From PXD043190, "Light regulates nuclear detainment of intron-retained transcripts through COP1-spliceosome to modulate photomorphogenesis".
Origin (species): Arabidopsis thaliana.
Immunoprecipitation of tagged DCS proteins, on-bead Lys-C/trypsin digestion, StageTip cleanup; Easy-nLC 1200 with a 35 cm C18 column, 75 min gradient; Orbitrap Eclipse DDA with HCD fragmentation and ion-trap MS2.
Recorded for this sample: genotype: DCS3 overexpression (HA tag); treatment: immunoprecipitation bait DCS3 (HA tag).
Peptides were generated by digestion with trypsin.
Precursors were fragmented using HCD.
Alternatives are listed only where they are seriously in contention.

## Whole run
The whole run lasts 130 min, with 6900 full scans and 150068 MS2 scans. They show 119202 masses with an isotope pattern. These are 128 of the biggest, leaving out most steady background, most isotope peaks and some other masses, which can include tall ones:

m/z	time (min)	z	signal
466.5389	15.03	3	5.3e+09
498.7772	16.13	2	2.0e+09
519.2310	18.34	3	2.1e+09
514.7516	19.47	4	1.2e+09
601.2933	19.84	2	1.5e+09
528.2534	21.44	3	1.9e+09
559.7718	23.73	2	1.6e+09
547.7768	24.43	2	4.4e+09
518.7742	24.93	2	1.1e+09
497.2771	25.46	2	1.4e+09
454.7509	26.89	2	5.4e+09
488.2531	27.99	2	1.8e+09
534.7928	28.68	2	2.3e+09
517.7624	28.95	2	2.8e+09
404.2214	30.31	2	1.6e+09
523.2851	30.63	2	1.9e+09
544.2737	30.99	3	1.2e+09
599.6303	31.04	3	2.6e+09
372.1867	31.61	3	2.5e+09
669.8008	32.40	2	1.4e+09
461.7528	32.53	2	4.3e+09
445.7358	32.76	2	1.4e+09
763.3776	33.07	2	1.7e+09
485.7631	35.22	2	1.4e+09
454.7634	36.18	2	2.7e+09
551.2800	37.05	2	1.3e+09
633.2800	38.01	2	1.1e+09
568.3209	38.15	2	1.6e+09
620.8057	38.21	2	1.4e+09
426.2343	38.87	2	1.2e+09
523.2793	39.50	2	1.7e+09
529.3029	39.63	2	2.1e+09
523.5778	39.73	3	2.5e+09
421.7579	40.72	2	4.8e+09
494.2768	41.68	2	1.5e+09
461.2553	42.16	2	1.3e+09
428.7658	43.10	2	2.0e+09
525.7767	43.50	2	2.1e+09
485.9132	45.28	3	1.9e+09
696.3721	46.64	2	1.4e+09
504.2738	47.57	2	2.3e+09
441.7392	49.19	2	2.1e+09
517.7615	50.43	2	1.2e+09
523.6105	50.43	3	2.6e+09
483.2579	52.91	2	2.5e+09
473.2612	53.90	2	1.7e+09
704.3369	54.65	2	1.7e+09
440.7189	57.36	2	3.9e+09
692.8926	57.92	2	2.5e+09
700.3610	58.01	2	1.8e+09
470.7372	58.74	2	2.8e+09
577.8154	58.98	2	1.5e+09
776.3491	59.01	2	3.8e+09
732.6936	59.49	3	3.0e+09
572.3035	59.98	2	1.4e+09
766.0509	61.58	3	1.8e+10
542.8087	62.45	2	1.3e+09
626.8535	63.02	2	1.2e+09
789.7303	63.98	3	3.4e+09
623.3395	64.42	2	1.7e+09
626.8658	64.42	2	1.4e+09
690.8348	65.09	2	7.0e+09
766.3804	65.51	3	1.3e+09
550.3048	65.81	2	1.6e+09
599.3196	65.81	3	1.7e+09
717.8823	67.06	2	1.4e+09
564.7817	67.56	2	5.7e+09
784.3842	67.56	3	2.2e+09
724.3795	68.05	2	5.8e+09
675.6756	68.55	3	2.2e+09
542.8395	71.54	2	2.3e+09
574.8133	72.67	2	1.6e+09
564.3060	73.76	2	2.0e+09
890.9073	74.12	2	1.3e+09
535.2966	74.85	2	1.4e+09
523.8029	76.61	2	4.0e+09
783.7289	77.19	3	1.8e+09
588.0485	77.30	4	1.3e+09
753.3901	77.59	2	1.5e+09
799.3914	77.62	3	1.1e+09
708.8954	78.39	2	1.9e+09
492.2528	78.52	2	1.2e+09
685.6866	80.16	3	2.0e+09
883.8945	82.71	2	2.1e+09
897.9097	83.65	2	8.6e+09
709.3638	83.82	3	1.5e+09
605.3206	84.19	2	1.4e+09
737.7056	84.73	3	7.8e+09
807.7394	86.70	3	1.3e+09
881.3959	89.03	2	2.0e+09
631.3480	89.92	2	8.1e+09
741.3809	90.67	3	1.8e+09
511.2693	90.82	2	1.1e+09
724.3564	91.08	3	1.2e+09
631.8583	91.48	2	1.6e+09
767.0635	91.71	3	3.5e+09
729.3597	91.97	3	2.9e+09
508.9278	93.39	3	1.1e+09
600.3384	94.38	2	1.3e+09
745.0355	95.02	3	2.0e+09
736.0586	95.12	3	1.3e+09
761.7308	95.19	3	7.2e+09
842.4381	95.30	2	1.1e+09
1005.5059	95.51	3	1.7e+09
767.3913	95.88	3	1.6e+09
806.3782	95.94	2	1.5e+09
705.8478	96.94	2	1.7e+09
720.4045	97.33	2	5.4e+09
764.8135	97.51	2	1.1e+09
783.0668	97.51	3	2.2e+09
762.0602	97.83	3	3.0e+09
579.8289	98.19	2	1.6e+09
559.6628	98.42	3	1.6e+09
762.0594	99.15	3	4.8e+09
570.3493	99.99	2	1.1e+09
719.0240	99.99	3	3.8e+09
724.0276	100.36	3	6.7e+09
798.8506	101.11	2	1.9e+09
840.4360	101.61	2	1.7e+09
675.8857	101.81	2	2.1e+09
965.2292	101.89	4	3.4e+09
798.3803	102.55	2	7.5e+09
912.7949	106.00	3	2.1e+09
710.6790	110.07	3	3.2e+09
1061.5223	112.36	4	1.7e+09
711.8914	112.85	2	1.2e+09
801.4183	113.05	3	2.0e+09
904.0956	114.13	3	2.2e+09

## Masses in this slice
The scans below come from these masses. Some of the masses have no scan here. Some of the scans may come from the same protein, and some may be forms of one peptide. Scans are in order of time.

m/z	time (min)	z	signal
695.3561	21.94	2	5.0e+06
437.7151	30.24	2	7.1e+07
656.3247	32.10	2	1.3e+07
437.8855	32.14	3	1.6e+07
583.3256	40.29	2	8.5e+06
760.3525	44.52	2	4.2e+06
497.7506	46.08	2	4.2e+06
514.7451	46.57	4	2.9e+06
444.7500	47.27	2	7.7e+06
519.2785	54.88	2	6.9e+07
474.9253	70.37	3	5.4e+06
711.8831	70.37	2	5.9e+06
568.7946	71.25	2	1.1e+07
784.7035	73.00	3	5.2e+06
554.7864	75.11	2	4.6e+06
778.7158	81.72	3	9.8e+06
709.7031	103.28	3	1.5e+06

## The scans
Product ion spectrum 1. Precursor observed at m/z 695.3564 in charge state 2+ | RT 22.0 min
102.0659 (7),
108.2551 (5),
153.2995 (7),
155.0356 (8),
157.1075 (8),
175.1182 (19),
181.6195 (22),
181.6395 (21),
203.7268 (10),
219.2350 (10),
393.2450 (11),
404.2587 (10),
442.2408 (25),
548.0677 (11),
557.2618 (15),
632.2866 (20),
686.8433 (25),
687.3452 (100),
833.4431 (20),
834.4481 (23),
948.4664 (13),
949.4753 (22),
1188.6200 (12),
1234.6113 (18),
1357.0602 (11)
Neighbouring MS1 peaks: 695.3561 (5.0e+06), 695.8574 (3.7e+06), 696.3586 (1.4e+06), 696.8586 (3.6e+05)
Interpreted peaks: y1 = 175.1182 | y8 = 833.4431 | y9 = 948.4664 | b4 = 442.2408 | b5 = 557.2618 | y1-H2O = 157.1075 | precursor-NH3²⁺ = 686.8433
Match: RVADDNSVSVTAR
ID confidence: highly likely, 90%
Protein: Alpha-amylase 3, chloroplastic (AMY3, Q94A41)

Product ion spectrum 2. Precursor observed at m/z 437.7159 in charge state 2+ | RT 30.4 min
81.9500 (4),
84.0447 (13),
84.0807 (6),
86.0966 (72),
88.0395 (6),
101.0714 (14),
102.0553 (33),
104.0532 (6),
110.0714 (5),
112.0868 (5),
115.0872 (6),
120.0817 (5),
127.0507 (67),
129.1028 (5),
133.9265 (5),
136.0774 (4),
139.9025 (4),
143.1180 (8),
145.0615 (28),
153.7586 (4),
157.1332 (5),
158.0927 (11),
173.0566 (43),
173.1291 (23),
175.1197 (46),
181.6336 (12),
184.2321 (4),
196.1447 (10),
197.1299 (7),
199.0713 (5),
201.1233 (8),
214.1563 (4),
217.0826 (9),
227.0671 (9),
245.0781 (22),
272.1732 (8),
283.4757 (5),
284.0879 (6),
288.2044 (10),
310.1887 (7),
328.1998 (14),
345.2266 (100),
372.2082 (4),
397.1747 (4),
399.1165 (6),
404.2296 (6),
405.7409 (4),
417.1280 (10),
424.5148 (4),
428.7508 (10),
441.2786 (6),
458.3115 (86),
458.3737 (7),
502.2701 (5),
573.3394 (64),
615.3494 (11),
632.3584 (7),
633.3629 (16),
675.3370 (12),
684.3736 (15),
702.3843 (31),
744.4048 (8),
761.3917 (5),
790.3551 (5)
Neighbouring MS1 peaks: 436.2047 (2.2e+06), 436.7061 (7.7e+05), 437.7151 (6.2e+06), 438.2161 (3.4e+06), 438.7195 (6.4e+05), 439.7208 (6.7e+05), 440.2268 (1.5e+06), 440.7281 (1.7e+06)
Interpreted peaks: y1 = 175.1197 | y2 = 288.2044 | y3 = 345.2266 | y4 = 458.3115 | y5 = 573.3394 | y6 = 702.3843 | b2 = 173.0566 | b4 = 417.1280 | y1-NH3 = 158.0927 | y3-NH3 = 328.1998 | y6-H2O = 684.3736 | b3-H2O = 284.0879 | b4-H2O = 399.1165 | a2 = 145.0615 | int(DE-CO) = 217.0826 | int(DE-H2O) = 227.0671 | int(DE) = 245.0781 | imm. E-H2O = 84.0447 | imm. L/I = 86.0966 | imm. D = 88.0395 | imm. E = 102.0553 | imm. R-NH3 = 112.0868
Match: GDEDIGLR
ID confidence: almost certain, 99%
Protein: DNA repair protein recA homolog 1, chloroplastic (RECA, Q39199)

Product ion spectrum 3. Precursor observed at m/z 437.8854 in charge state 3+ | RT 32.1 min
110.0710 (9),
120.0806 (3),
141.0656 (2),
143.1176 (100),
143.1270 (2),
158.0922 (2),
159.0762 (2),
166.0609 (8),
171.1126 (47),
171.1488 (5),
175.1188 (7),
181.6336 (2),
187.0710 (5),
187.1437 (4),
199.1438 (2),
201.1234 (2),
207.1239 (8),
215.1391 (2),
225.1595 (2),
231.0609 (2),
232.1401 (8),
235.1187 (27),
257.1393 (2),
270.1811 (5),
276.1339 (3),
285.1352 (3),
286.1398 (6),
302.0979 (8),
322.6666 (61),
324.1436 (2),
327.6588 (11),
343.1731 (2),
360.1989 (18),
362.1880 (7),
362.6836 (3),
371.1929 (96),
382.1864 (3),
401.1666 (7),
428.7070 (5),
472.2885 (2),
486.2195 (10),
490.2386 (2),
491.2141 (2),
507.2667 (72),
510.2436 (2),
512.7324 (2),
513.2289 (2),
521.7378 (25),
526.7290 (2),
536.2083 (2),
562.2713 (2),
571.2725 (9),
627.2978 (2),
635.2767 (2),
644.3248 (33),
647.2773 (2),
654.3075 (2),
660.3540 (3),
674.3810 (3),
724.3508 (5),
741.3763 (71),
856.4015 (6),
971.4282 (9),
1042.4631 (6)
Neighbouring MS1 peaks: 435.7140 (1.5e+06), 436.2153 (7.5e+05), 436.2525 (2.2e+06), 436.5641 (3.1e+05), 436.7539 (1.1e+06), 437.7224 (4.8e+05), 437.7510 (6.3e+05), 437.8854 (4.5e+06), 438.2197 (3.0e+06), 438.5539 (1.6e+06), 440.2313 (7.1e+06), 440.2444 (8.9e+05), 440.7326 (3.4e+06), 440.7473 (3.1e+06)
Interpreted peaks: y1 = 175.1188 | y2 = 232.1401 | y3 = 360.1989 | y4 = 507.2667 | y5 = 644.3248 | y5²⁺ = 322.6666 | y6 = 741.3763 | y6²⁺ = 371.1929 | y7 = 856.4015 | y7²⁺ = 428.7070 | y8 = 971.4282 | y8²⁺ = 486.2195 | y9 = 1042.4631 | y9²⁺ = 521.7378 | b2 = 171.1126 | b3 = 270.1811 | b6 = 571.2725 | y1-NH3 = 158.0922 | y3-NH3 = 343.1731 | y4-NH3 = 490.2386 | y5-NH3 = 627.2978 | y6-NH3 = 724.3508 | y6-NH3²⁺ = 362.6836 | y9-H2O²⁺ = 512.7324 | y9-NH3²⁺ = 513.2289 | y10-H2O²⁺ = 562.2713 | a2 = 143.1176 | int(AD-CO) = 159.0762 | int(VV-CO) = 171.1488 | int(AD) = 187.0710 | int(VV) = 199.1438 | int(PH-CO) = 207.1239 | int(DD) = 231.0609 | int(PH) = 235.1187 | int(HF-CO) = 257.1393 | int(FQ) = 276.1339 | int(HF) = 285.1352 | int(VAD) = 286.1398 | int(ADD) = 302.0979 | int(PHF) = 382.1864 | int(VADD) = 401.1666 | int(PHFQ) = 510.2436 | imm. H = 110.0710 | imm. F = 120.0806
Match: AVVADDPHFQGR
ID confidence: almost certain, 99%
Protein: Alpha-amylase 3, chloroplastic (AMY3, Q94A41)

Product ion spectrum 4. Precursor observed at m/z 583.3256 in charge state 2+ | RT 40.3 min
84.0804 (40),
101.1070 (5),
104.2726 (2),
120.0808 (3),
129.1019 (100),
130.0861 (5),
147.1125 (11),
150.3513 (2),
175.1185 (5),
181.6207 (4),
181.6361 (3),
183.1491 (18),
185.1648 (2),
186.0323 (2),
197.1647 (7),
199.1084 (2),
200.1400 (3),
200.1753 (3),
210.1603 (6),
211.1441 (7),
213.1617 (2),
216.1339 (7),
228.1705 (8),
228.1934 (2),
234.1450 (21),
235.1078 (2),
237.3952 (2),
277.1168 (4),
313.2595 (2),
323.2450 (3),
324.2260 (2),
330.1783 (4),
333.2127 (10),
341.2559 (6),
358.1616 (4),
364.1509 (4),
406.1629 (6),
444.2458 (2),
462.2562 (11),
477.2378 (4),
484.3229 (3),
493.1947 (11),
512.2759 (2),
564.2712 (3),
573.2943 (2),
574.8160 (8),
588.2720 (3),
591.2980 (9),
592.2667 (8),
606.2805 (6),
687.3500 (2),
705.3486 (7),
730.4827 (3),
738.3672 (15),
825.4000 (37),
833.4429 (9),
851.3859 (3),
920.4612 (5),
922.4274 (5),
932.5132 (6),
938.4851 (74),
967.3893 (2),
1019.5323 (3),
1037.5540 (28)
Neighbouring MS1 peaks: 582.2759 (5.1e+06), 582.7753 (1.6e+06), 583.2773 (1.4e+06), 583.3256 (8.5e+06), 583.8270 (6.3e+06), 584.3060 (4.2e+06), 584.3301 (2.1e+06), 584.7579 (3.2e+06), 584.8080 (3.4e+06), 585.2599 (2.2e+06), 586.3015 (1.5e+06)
Interpreted peaks: y1 = 147.1125 | y2 = 234.1450 | y3 = 333.2127 | y4 = 462.2562 | y5 = 591.2980 | y6 = 738.3672 | y7 = 825.4000 | y8 = 938.4851 | y9 = 1037.5540 | b2 = 228.1705 | b3 = 341.2559 | b7 = 833.4429 | b8 = 932.5132 | b9 = 1019.5323 | y1-H2O = 129.1019 | y1-NH3 = 130.0861 | y2-H2O = 216.1339 | y4-H2O = 444.2458 | y5-H2O = 573.2943 | b2-H2O = 210.1603 | b2-NH3 = 211.1441 | b3-H2O = 323.2450 | b3-NH3 = 324.2260 | a1 = 101.1070 | a2 = 200.1753 | a3 = 313.2595 | precursor-NH3²⁺ = 574.8160 | int(VL-CO) = 185.1648 | int(VL) = 213.1617 | int(SF) = 235.1078 | int(FE) = 277.1168 | int(EEV) = 358.1616 | int(SFE) = 364.1509 | int(FEE) = 406.1629 | int(LSFE) = 477.2378 | int(SFEE) = 493.1947 | imm. K-NH3 = 84.0804 | imm. F = 120.0808
Match: KVLSFEEVSK
ID confidence: almost certain, 99%
Protein: Cytochrome b5 isoform E (CYTB5-E, Q42342)

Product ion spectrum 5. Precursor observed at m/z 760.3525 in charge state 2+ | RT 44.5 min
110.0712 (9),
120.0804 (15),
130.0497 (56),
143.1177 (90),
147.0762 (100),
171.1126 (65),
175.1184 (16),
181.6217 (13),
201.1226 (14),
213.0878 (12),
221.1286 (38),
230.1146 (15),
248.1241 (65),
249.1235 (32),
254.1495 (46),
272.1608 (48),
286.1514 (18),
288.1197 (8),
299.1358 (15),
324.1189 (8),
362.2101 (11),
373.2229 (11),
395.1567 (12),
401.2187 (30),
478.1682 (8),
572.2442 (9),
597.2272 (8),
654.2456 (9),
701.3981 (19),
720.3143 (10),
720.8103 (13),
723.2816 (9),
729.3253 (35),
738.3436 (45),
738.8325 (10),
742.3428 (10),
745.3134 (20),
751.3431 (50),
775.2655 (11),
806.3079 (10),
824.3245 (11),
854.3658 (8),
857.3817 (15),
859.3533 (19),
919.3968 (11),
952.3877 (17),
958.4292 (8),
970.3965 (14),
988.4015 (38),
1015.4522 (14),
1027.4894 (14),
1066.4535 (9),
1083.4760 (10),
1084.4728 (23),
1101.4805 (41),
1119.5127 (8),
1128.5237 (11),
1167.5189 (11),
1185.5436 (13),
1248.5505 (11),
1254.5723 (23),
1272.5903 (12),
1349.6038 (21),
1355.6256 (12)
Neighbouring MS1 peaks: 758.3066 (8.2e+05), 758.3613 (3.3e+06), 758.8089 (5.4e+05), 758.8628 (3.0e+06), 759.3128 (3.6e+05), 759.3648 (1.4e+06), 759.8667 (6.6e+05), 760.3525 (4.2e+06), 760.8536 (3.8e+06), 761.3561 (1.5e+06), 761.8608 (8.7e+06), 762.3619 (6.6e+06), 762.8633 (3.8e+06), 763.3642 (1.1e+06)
Interpreted peaks: y1 = 147.0762 | y2 = 248.1241 | y7 = 745.3134 | y8 = 859.3533 | y9 = 988.4015 | y10 = 1101.4805 | y11 = 1248.5505 | y12 = 1349.6038 | b2 = 171.1126 | b3 = 272.1608 | b9 = 1027.4894 | b10 = 1128.5237 | b11 = 1185.5436 | b12 = 1272.5903 | y1-NH3 = 130.0497 | y2-H2O = 230.1146 | y9-H2O = 970.3965 | y10-H2O = 1083.4760 | b3-H2O = 254.1495 | b4-H2O = 401.2187 | b12-H2O = 1254.5723 | b13-H2O = 1355.6256 | a2 = 143.1177 | precursor-H2O²⁺ = 751.3431 | int(VT) = 201.1226 | int(TF-CO) = 221.1286 | int(TF) = 249.1235 | int(TFI) = 362.2101 | imm. H = 110.0712 | imm. F = 120.0804
Match: AVTFIENHDTGSTQ
ID confidence: almost certain, 99%
Protein: Alpha-amylase 3, chloroplastic (AMY3, Q94A41)

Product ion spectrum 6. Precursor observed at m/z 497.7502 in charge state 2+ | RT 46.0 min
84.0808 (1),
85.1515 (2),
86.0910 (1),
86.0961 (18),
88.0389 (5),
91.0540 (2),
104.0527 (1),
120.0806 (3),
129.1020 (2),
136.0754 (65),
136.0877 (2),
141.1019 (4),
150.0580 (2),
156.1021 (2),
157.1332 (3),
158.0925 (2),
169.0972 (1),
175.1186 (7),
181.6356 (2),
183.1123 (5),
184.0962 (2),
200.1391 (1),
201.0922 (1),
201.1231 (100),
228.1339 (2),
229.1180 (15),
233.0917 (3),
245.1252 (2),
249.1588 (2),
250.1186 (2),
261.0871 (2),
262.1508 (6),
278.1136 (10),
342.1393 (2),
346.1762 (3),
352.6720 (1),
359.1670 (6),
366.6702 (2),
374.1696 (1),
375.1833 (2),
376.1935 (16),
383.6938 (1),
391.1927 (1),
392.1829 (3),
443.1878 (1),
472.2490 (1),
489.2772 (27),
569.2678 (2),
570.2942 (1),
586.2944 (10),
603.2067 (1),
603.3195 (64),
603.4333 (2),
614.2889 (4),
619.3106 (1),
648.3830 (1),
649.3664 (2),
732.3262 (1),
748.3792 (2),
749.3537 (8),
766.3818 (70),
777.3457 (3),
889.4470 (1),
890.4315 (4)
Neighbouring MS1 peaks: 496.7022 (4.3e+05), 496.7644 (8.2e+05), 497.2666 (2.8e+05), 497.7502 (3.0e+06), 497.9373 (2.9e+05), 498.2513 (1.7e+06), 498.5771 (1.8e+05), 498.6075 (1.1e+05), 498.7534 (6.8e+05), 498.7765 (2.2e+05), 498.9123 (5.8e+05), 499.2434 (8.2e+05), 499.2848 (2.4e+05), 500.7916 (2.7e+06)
Interpreted peaks: y1 = 175.1186 | y2 = 262.1508 | y3 = 376.1935 | y4 = 489.2772 | y5 = 603.3195 | y6 = 766.3818 | y6²⁺ = 383.6938 | b2 = 229.1180 | b3 = 392.1829 | b5 = 619.3106 | y1-NH3 = 158.0925 | y2-NH3 = 245.1252 | y3-NH3 = 359.1670 | y4-NH3 = 472.2490 | y5-NH3 = 586.2944 | y6-H2O = 748.3792 | y6-NH3 = 749.3537 | y6-NH3²⁺ = 375.1833 | b3-H2O = 374.1696 | a1 = 88.0389 | a2 = 201.1231 | int(NL-CO) = 200.1391 | int(NL) = 228.1339 | int(YN-CO) = 250.1186 | int(YN) = 278.1136 | imm. L/I = 86.0961 | imm. Y = 136.0754
Match: DLYNLNSR
ID confidence: almost certain, 99%
Protein: Alpha-amylase 3, chloroplastic (AMY3, Q94A41)

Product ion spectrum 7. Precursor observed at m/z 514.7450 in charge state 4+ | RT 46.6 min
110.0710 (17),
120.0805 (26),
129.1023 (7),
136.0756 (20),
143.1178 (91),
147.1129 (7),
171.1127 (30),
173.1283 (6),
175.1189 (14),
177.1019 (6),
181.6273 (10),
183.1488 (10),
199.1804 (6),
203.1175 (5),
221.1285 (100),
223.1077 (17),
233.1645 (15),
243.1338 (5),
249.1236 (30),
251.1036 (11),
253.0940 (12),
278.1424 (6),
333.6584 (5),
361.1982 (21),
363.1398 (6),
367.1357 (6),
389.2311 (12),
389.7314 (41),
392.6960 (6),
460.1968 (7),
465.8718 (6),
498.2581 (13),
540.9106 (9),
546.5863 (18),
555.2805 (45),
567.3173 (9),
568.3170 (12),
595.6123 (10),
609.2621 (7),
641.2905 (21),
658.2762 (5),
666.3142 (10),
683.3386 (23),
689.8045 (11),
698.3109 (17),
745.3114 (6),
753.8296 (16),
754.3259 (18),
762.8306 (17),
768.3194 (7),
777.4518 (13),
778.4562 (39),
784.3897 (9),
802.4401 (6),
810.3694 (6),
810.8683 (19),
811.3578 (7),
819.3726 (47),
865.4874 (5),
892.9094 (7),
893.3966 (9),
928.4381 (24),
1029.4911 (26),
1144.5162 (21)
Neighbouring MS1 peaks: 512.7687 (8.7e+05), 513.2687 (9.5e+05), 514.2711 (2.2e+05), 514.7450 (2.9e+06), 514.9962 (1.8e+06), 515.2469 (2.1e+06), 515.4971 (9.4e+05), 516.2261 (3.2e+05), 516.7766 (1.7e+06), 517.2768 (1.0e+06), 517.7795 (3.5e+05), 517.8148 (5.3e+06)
Against scan 5, the neutral mass is about 536.26 Da heavier. Shared peaks include that scan's b2. Moved by the same mass: that scan's y1 to 683.3386 (y5 here), y2 to 784.3897 (y6 here).
Interpreted peaks: y1 = 175.1189 | y2 = 361.1982 | y3 = 498.2581 | y4 = 555.2805 | y4²⁺ = 278.1424 | y5 = 683.3386 | y6 = 784.3897 | y6²⁺ = 392.6960 | y8 = 928.4381 | y9 = 1029.4911 | y10 = 1144.5162 | y11²⁺ = 641.2905 | y12²⁺ = 698.3109 | y12³⁺ = 465.8718 | y13²⁺ = 762.8306 | y14²⁺ = 819.3726 | y14³⁺ = 546.5863 | y15²⁺ = 892.9094 | y15³⁺ = 595.6123 | b2 = 171.1127 | y5-NH3 = 666.3142 | y5-NH3²⁺ = 333.6584 | y12-NH3²⁺ = 689.8045 | y13-H2O²⁺ = 753.8296 | y13-NH3²⁺ = 754.3259 | y14-H2O²⁺ = 810.3694 | y14-NH3²⁺ = 810.8683 | a2 = 143.1178 | int(TF-CO) = 221.1285 | int(IE) = 243.1338 | int(TF) = 249.1236 | int(HD) = 253.0940 | int(NHD) = 367.1357 | imm. H = 110.0710 | imm. F = 120.0805
Match: AVTFIENHDTGSTQGHWR
ID confidence: almost certain, 99%
Protein: Alpha-amylase 3, chloroplastic (AMY3, Q94A41)

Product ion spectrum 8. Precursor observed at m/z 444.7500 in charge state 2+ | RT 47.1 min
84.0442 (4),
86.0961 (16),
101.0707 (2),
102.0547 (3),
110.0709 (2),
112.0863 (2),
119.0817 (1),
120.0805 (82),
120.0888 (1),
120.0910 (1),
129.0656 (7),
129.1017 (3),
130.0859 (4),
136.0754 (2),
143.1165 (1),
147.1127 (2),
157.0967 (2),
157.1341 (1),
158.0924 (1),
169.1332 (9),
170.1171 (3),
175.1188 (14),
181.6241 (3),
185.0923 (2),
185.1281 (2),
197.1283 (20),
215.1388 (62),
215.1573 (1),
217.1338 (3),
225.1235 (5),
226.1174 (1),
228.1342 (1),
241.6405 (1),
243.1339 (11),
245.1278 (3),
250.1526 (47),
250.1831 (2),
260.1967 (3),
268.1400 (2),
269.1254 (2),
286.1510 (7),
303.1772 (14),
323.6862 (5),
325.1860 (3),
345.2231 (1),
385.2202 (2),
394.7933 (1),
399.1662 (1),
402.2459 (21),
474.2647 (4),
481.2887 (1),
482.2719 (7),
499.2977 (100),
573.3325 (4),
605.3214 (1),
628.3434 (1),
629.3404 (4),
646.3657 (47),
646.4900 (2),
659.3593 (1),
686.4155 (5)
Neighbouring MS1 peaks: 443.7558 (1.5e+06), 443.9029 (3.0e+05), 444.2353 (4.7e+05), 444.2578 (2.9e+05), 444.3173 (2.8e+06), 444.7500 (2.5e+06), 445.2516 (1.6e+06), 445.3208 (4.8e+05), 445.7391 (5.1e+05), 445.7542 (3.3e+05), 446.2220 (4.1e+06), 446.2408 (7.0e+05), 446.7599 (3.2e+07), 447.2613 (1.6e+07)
Interpreted peaks: y1 = 175.1188 | y2 = 303.1772 | y3 = 402.2459 | y4 = 499.2977 | y4²⁺ = 250.1526 | y5 = 646.3657 | y5²⁺ = 323.6862 | b2 = 243.1339 | y1-NH3 = 158.0924 | y2-NH3 = 286.1510 | y3-NH3 = 385.2202 | y4-H2O = 481.2887 | y4-NH3 = 482.2719 | y4-NH3²⁺ = 241.6405 | y5-NH3 = 629.3404 | b2-H2O = 225.1235 | a1 = 102.0547 | a2 = 215.1388 | int(PV-CO) = 169.1332 | int(PV) = 197.1283 | int(FP-CO) = 217.1338 | int(VQ) = 228.1342 | int(FP) = 245.1278 | int(PVQ) = 325.1860 | imm. E-H2O = 84.0442 | imm. L/I = 86.0961 | imm. Q = 101.0707 | imm. R-NH3 = 112.0863 | imm. F = 120.0805
Match: EIFPVQR
ID confidence: highly likely, 95%
Protein: Alpha-amylase 3, chloroplastic (AMY3, Q94A41)

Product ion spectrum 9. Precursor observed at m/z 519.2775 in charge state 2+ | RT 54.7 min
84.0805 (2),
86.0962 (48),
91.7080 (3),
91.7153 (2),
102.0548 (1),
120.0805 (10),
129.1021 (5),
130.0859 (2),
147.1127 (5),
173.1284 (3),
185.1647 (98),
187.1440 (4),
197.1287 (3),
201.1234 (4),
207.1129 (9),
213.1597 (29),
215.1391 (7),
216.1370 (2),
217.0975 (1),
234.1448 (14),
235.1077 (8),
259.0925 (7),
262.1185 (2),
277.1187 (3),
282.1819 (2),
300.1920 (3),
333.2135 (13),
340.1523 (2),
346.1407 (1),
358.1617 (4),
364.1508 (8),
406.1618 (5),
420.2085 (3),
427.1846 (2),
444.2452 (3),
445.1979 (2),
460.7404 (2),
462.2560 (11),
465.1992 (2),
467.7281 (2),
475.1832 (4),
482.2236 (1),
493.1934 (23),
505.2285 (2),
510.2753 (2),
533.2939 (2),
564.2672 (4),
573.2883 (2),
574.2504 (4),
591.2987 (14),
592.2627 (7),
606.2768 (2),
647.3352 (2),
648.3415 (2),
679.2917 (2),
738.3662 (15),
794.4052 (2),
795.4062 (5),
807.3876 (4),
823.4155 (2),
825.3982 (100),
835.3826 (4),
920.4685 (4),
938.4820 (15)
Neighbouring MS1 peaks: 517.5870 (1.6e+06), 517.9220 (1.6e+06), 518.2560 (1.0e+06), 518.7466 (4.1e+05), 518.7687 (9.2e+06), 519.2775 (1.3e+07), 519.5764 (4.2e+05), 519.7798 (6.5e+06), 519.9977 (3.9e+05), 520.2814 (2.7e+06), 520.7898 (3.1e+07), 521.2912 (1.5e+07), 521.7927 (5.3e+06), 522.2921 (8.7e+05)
Against scan 4, the neutral mass is about 128.10 Da lighter. The peaks in common include that scan's y1, y2, y3, y4, y5, y6, y7 and y8. Moved by the same mass: scan 4's b3 to 213.1597 (b2 here).
Interpreted peaks: y1 = 147.1127 | y2 = 234.1448 | y3 = 333.2135 | y4 = 462.2560 | y5 = 591.2987 | y6 = 738.3662 | y7 = 825.3982 | y8 = 938.4820 | b2 = 213.1597 | b3 = 300.1920 | y1-H2O = 129.1021 | y1-NH3 = 130.0859 | y2-H2O = 216.1370 | y4-H2O = 444.2452 | y5-H2O = 573.2883 | y7-H2O = 807.3876 | y8-H2O = 920.4685 | y8-H2O²⁺ = 460.7404 | b3-H2O = 282.1819 | a2 = 185.1647 | precursor-H2O²⁺ = 510.2753 | int(LS-CO) = 173.1284 | int(LS) = 201.1234 | int(SF-CO) = 207.1129 | int(SF-H2O) = 217.0975 | int(SF) = 235.1077 | int(EE) = 259.0925 | int(FE) = 277.1187 | int(EEV-H2O) = 340.1523 | int(SFE-H2O) = 346.1407 | int(EEV) = 358.1617 | int(SFE) = 364.1508 | int(FEE) = 406.1618 | int(SFEE) = 493.1934 | int(FEEV) = 505.2285 | imm. K-NH3 = 84.0805 | imm. L/I = 86.0962 | imm. E = 102.0548 | imm. F = 120.0805
Match: VLSFEEVSK
ID confidence: almost certain, 99%
Protein: Cytochrome b5 isoform E (CYTB5-E, Q42342)
Likely also present: EIFNISGEK [z=2] - y4 = 420.2085 | y5 = 533.2939 | y6 = 647.3352 | y7 = 794.4052

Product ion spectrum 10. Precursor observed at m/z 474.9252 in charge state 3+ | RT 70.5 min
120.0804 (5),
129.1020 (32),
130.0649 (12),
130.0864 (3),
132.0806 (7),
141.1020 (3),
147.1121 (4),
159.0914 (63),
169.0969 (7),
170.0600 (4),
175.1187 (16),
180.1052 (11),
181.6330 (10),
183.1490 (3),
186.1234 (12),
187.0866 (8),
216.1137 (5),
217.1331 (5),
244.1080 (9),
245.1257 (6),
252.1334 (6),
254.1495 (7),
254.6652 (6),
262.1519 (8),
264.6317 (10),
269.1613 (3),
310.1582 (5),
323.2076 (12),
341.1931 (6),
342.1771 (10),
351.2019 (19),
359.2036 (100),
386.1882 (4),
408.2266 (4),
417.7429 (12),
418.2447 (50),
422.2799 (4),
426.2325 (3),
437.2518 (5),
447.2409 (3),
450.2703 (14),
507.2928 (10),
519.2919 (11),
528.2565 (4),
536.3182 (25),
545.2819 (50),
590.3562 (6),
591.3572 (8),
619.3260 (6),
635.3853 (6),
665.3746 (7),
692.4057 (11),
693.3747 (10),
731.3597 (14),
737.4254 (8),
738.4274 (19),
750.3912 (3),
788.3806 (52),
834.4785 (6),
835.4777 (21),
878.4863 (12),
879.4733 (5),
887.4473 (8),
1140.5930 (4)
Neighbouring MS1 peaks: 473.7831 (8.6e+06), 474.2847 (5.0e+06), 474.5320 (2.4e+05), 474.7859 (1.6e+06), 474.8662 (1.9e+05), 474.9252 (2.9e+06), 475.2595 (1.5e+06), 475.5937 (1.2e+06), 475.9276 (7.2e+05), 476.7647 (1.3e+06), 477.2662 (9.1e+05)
Interpreted peaks: y1 = 175.1187 | y2 = 262.1519 | y3 = 359.2036 | y3²⁺ = 180.1052 | y4 = 545.2819 | y5 = 731.3597 | y6 = 788.3806 | y7 = 887.4473 | y10 = 1140.5930 | y11²⁺ = 619.3260 | b2 = 186.1234 | b5 = 437.2518 | b6 = 536.3182 | b7 = 635.3853 | b8 = 692.4057 | b9 = 878.4863 | y2-NH3 = 245.1257 | y3-H2O = 341.1931 | y3-NH3 = 342.1771 | y4-NH3 = 528.2565 | y4-NH3²⁺ = 264.6317 | b2-NH3 = 169.0969 | b6-NH3 = 519.2919 | int(GW-CO) = 216.1137 | int(GW) = 244.1080 | int(PPG) = 252.1334 | int(PGV) = 254.1495 | int(KPP) = 323.2076 | int(PPGV) = 351.2019 | int(PPGVV) = 450.2703 | int(PPGVVG) = 507.2928 | imm. W = 159.0914
Match: GKPPGVVGWWPSR
ID confidence: almost certain, 99%
Protein: Alpha-amylase 3, chloroplastic (AMY3, Q94A41)

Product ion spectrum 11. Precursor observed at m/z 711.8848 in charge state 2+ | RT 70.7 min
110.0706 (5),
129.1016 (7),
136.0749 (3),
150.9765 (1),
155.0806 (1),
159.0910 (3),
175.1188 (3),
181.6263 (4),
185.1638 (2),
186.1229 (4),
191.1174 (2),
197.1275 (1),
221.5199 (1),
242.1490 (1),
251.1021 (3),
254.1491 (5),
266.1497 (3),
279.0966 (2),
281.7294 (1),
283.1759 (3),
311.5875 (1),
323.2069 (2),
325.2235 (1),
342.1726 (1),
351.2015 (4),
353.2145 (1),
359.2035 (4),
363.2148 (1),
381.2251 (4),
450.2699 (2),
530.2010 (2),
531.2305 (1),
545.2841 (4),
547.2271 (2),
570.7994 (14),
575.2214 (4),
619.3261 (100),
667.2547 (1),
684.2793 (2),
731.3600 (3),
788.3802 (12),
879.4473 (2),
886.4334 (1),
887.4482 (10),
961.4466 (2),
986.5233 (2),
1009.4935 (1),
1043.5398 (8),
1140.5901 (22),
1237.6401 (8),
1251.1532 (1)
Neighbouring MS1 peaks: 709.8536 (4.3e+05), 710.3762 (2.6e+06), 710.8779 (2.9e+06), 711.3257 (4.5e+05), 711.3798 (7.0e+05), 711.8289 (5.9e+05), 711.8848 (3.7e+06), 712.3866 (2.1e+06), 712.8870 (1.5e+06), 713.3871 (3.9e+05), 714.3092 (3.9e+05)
Same neutral mass as scan 10, at another charge and at about the same time. The peaks in common include scan 10's y1, y3, y4, y5, y6, y7, y10 and y11²⁺.
Interpreted peaks: y1 = 175.1188 | y3 = 359.2035 | y4 = 545.2841 | y5 = 731.3600 | y6 = 788.3802 | y7 = 887.4482 | y8 = 986.5233 | y9 = 1043.5398 | y10 = 1140.5901 | y10²⁺ = 570.7994 | y11 = 1237.6401 | y11²⁺ = 619.3261 | b2 = 186.1229 | b3 = 283.1759 | y3-NH3 = 342.1726 | b3-NH3 = 266.1497 | int(PG) = 155.0806 | int(PGV) = 254.1491 | int(KPP) = 323.2069 | int(PPGV) = 351.2015 | int(PGVV) = 353.2145 | int(PPGVV) = 450.2699 | imm. W = 159.0910
Match: GKPPGVVGWWPSR
ID confidence: almost certain, 99%
Protein: Alpha-amylase 3, chloroplastic (AMY3, Q94A41)

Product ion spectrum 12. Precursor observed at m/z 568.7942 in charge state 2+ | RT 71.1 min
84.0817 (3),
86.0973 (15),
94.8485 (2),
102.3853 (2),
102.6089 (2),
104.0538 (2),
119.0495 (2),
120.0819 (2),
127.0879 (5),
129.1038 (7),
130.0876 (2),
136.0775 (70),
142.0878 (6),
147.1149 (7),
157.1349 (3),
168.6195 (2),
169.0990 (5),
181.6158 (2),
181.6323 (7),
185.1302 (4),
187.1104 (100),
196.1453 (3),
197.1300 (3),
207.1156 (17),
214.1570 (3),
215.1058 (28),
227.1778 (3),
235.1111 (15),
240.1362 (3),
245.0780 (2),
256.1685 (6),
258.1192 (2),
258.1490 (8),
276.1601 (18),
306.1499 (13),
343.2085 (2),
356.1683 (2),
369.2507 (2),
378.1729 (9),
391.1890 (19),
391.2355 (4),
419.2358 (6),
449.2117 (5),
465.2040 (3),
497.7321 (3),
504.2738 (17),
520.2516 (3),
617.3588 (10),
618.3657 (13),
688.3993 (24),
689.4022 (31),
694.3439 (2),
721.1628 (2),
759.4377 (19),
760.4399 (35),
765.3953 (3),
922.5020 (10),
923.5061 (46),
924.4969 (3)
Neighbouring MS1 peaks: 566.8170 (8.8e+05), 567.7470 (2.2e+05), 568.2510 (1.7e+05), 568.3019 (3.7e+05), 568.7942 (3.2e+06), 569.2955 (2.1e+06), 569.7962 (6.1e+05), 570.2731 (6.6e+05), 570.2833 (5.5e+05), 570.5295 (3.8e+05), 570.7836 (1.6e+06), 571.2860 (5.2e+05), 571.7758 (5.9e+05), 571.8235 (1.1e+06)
Interpreted peaks: y1 = 147.1149 | y2 = 276.1601 | y3 = 391.1890 | y4 = 504.2738 | y5 = 617.3588 | y6 = 688.3993 | y7 = 759.4377 | y8 = 922.5020 | b2 = 215.1058 | b3 = 378.1729 | b4 = 449.2117 | b5 = 520.2516 | y1-H2O = 129.1038 | y1-NH3 = 130.0876 | y2-H2O = 258.1490 | a2 = 187.1104 | int(AI-CO) = 157.1349 | int(AI) = 185.1302 | int(YA-CO) = 207.1156 | int(II) = 227.1778 | int(YA) = 235.1111 | int(AAI) = 256.1685 | int(YAA) = 306.1499 | int(YAAI) = 419.2358 | imm. K-NH3 = 84.0817 | imm. L/I = 86.0973 | imm. Y = 136.0775
Match: DVYAAIIDEK
ID confidence: almost certain, 99%
Protein: Alpha-amylase 3, chloroplastic (AMY3, Q94A41)

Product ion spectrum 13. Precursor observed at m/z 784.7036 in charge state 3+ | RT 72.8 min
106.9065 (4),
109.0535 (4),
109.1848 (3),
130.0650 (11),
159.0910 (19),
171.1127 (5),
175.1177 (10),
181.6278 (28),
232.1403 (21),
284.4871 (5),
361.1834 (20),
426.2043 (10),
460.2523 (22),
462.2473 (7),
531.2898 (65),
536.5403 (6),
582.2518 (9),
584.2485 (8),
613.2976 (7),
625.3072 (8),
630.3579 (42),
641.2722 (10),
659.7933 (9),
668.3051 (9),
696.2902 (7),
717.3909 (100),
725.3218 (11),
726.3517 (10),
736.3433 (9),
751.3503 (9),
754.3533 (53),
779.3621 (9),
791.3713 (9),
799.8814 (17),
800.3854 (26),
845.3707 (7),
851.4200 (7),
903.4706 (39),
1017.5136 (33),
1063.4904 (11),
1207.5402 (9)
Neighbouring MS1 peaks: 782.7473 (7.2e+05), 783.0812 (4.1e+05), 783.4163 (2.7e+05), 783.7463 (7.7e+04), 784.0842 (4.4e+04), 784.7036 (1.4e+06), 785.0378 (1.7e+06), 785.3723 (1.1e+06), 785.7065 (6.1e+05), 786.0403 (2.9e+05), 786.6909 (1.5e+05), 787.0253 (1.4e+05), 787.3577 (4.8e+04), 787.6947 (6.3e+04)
Interpreted peaks: y1 = 175.1177 | y2 = 232.1403 | y3 = 361.1834 | y4 = 460.2523 | y5 = 531.2898 | y6 = 630.3579 | y7 = 717.3909 | y8 = 903.4706 | y9 = 1017.5136 | y14²⁺ = 751.3503 | y15²⁺ = 799.8814 | b2 = 171.1127 | b5 = 462.2473 | b6 = 625.3072 | b7 = 754.3533 | b8²⁺ = 426.2043 | b10 = 1063.4904 | b12 = 1207.5402 | b13²⁺ = 668.3051 | b14²⁺ = 725.3218 | y15-NH3²⁺ = 791.3713 | b7-H2O = 736.3433 | b13-NH3²⁺ = 659.7933 | int(PPN[+0.9840]GSQ) = 582.2518 | int(PGHYE) = 584.2485 | imm. W = 159.0910 | y15²⁺ iso1 = 800.3854
Match: IGPGHYEPPN[+0.9840]GSQNWSVAVEGR
ID confidence: highly likely, 95%
Protein: Alpha-amylase 3, chloroplastic (AMY3, Q94A41)

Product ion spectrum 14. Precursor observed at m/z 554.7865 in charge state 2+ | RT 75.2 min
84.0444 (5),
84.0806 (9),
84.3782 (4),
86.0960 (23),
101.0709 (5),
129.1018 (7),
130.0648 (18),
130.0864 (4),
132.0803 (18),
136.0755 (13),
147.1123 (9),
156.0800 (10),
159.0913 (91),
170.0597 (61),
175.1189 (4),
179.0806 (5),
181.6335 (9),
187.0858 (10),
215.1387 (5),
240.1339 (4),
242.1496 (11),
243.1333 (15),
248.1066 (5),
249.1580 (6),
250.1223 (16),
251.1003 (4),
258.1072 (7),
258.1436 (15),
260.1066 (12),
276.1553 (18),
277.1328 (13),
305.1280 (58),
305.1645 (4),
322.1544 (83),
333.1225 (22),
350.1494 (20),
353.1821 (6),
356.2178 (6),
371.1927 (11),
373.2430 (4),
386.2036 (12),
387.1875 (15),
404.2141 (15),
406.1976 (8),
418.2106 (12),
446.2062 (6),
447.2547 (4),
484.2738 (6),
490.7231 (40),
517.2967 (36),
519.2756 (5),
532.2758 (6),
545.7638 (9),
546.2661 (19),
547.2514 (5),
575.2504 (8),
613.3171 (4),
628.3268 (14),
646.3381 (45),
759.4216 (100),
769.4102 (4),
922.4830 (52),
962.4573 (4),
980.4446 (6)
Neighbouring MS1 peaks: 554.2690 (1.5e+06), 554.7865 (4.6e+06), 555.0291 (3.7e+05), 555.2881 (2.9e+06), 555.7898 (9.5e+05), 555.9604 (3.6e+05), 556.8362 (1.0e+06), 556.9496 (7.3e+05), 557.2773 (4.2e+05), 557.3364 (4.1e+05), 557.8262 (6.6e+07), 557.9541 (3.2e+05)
Interpreted peaks: y1 = 147.1123 | y2 = 276.1553 | y3 = 404.2141 | y4 = 517.2967 | y5 = 646.3381 | y6 = 759.4216 | y7 = 922.4830 | b2 = 350.1494 | b7 = 962.4573 | y1-H2O = 129.1018 | y1-NH3 = 130.0864 | y2-H2O = 258.1436 | y3-H2O = 386.2036 | y3-NH3 = 387.1875 | y5-H2O = 628.3268 | a2 = 322.1544 | int(LE-CO) = 215.1387 | int(LQ) = 242.1496 | int(LE) = 243.1333 | int(QE) = 258.1072 | int(ELQ-H2O) = 353.1821 | int(LEL) = 356.2178 | int(ELQ) = 371.1927 | int(YLE) = 406.1976 | int(LELQ) = 484.2738 | int(YLEL) = 519.2756 | imm. E-H2O = 84.0444 | imm. K-NH3 = 84.0806 | imm. L/I = 86.0960 | imm. Q = 101.0709 | imm. Y = 136.0755 | imm. W = 159.0913
Match: WYLELQEK
ID confidence: almost certain, 99%
Protein: Alpha-amylase 3, chloroplastic (AMY3, Q94A41)

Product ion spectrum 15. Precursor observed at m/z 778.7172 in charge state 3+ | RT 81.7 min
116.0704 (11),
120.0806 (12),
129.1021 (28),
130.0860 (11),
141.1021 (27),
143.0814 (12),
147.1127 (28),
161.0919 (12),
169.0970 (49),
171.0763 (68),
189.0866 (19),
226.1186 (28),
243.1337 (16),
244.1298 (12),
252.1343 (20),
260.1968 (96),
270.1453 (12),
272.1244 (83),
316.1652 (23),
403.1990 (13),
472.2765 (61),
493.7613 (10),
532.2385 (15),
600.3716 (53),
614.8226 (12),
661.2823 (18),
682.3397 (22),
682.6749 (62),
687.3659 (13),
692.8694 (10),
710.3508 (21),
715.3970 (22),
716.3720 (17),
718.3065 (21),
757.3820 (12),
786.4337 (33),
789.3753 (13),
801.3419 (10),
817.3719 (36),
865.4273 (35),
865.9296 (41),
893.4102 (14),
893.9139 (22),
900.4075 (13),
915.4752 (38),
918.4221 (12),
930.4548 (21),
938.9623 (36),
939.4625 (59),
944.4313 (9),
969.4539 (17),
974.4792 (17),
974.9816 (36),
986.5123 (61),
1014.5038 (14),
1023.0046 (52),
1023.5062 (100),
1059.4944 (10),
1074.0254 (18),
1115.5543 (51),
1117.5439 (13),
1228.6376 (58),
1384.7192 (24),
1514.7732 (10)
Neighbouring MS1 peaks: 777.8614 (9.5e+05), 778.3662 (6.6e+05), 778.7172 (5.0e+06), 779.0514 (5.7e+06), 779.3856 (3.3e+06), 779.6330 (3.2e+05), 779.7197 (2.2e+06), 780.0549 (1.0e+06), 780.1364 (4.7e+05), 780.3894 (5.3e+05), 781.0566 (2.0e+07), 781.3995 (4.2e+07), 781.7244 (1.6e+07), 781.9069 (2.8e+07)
Interpreted peaks: y1 = 147.1127 | y2 = 260.1968 | y4 = 472.2765 | y5 = 600.3716 | y6 = 715.3970 | y7 = 786.4337 | y8 = 915.4752 | y9 = 986.5123 | y9²⁺ = 493.7613 | y10 = 1115.5543 | y11 = 1228.6376 | y11²⁺ = 614.8226 | y13 = 1384.7192 | y13²⁺ = 692.8694 | y14²⁺ = 757.3820 | y16²⁺ = 865.4273 | y17²⁺ = 938.9623 | y18²⁺ = 974.4792 | y19²⁺ = 1023.0046 | y19³⁺ = 682.3397 | b2 = 189.0866 | y1-H2O = 129.1021 | y1-NH3 = 130.0860 | y17-NH3²⁺ = 930.4548 | b2-H2O = 171.0763 | b3-H2O = 272.1244 | a2 = 161.0919 | int(PA-CO) = 141.1021 | int(PA) = 169.0970 | int(LE) = 243.1337 | int(DK) = 244.1298 | int(TPA-H2O) = 252.1343 | int(TPA) = 270.1453 | int(PAF) = 316.1652 | int(PAFS) = 403.1990 | int(PAFSE) = 532.2385 | int(PAFSEE) = 661.2823 | imm. F = 120.0806 | y16²⁺ iso1 = 865.9296 | y17²⁺ iso1 = 939.4625 | y18²⁺ iso1 = 974.9816 | y19²⁺ iso1 = 1023.5062
Match: STTPAFSEEGVLEAEADKPDIK
ID confidence: almost certain, 99%
Protein: Alpha-amylase 3, chloroplastic (AMY3, Q94A41)

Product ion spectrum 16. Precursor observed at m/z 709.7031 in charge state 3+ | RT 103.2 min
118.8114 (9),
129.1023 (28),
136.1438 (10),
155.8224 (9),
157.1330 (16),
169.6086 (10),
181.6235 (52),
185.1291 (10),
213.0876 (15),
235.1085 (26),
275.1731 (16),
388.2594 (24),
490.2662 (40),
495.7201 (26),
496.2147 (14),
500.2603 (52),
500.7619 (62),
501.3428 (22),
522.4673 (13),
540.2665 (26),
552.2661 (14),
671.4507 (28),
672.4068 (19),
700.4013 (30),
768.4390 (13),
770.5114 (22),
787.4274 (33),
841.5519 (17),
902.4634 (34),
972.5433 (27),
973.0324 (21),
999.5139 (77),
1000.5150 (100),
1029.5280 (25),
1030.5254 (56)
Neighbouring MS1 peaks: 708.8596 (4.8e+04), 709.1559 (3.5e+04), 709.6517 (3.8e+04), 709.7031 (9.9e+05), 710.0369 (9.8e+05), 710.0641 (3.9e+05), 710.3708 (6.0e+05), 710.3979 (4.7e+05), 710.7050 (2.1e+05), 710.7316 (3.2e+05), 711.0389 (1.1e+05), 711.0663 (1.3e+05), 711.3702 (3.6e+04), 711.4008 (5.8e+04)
Interpreted peaks: y3 = 275.1731 | y4 = 388.2594 | y5 = 501.3428 | y7 = 672.4068 | y8 = 787.4274 | y9 = 902.4634 | y10 = 999.5139 | y10²⁺ = 500.2603 | b4 = 490.2662 | b6 = 700.4013 | b9 = 1029.5280 | y1-H2O = 129.1023 | a2 = 235.1085 | int(PLVDD) = 540.2665 | y10²⁺ iso1 = 500.7619
Match: DFKVPLVDDVPDN[+0.9840]GNLIGAK
ID confidence: almost certain, 98%
Protein: Alpha-amylase 3, chloroplastic (AMY3, Q94A41)

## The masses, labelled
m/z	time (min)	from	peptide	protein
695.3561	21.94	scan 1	RVADDNSVSVTAR	AMY3
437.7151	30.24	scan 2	GDEDIGLR	RECA
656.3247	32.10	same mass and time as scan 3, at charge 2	AVVADDPHFQGR	AMY3
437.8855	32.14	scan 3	AVVADDPHFQGR	AMY3
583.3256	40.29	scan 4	KVLSFEEVSK	CYTB5-E
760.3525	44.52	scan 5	AVTFIENHDTGSTQ	AMY3
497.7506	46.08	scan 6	DLYNLNSR	AMY3
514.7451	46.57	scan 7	AVTFIENHDTGSTQGHWR	AMY3
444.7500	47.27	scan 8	EIFPVQR	AMY3
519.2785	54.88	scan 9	VLSFEEVSK	CYTB5-E
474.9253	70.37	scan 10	GKPPGVVGWWPSR	AMY3
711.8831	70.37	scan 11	GKPPGVVGWWPSR	AMY3
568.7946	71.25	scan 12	DVYAAIIDEK	AMY3
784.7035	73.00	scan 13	IGPGHYEPPN[+0.9840]GSQNWSVAVEGR	AMY3
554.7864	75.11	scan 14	WYLELQEK	AMY3
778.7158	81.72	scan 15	STTPAFSEEGVLEAEADKPDIK	AMY3
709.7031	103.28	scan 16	DFKVPLVDDVPDN[+0.9840]GNLIGAK	AMY3

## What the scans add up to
- Scans 1, 3, 5, 6, 7, 8, 10, 11, 12, 13, 14, 15 and 16: 12 peptides of Alpha-amylase 3, chloroplastic (AMY3, Q94A41). These scans cover residues 86-92, 208-227, 271-283, 465-486, 512-519, 549-556, 610-621, 753-783, 844-853 and 858-879 of its 887 residues.
- Scans 4 and 9: 2 peptides of Cytochrome b5 isoform E (CYTB5-E, Q42342). These scans cover residues 6-15 of its 134 residues.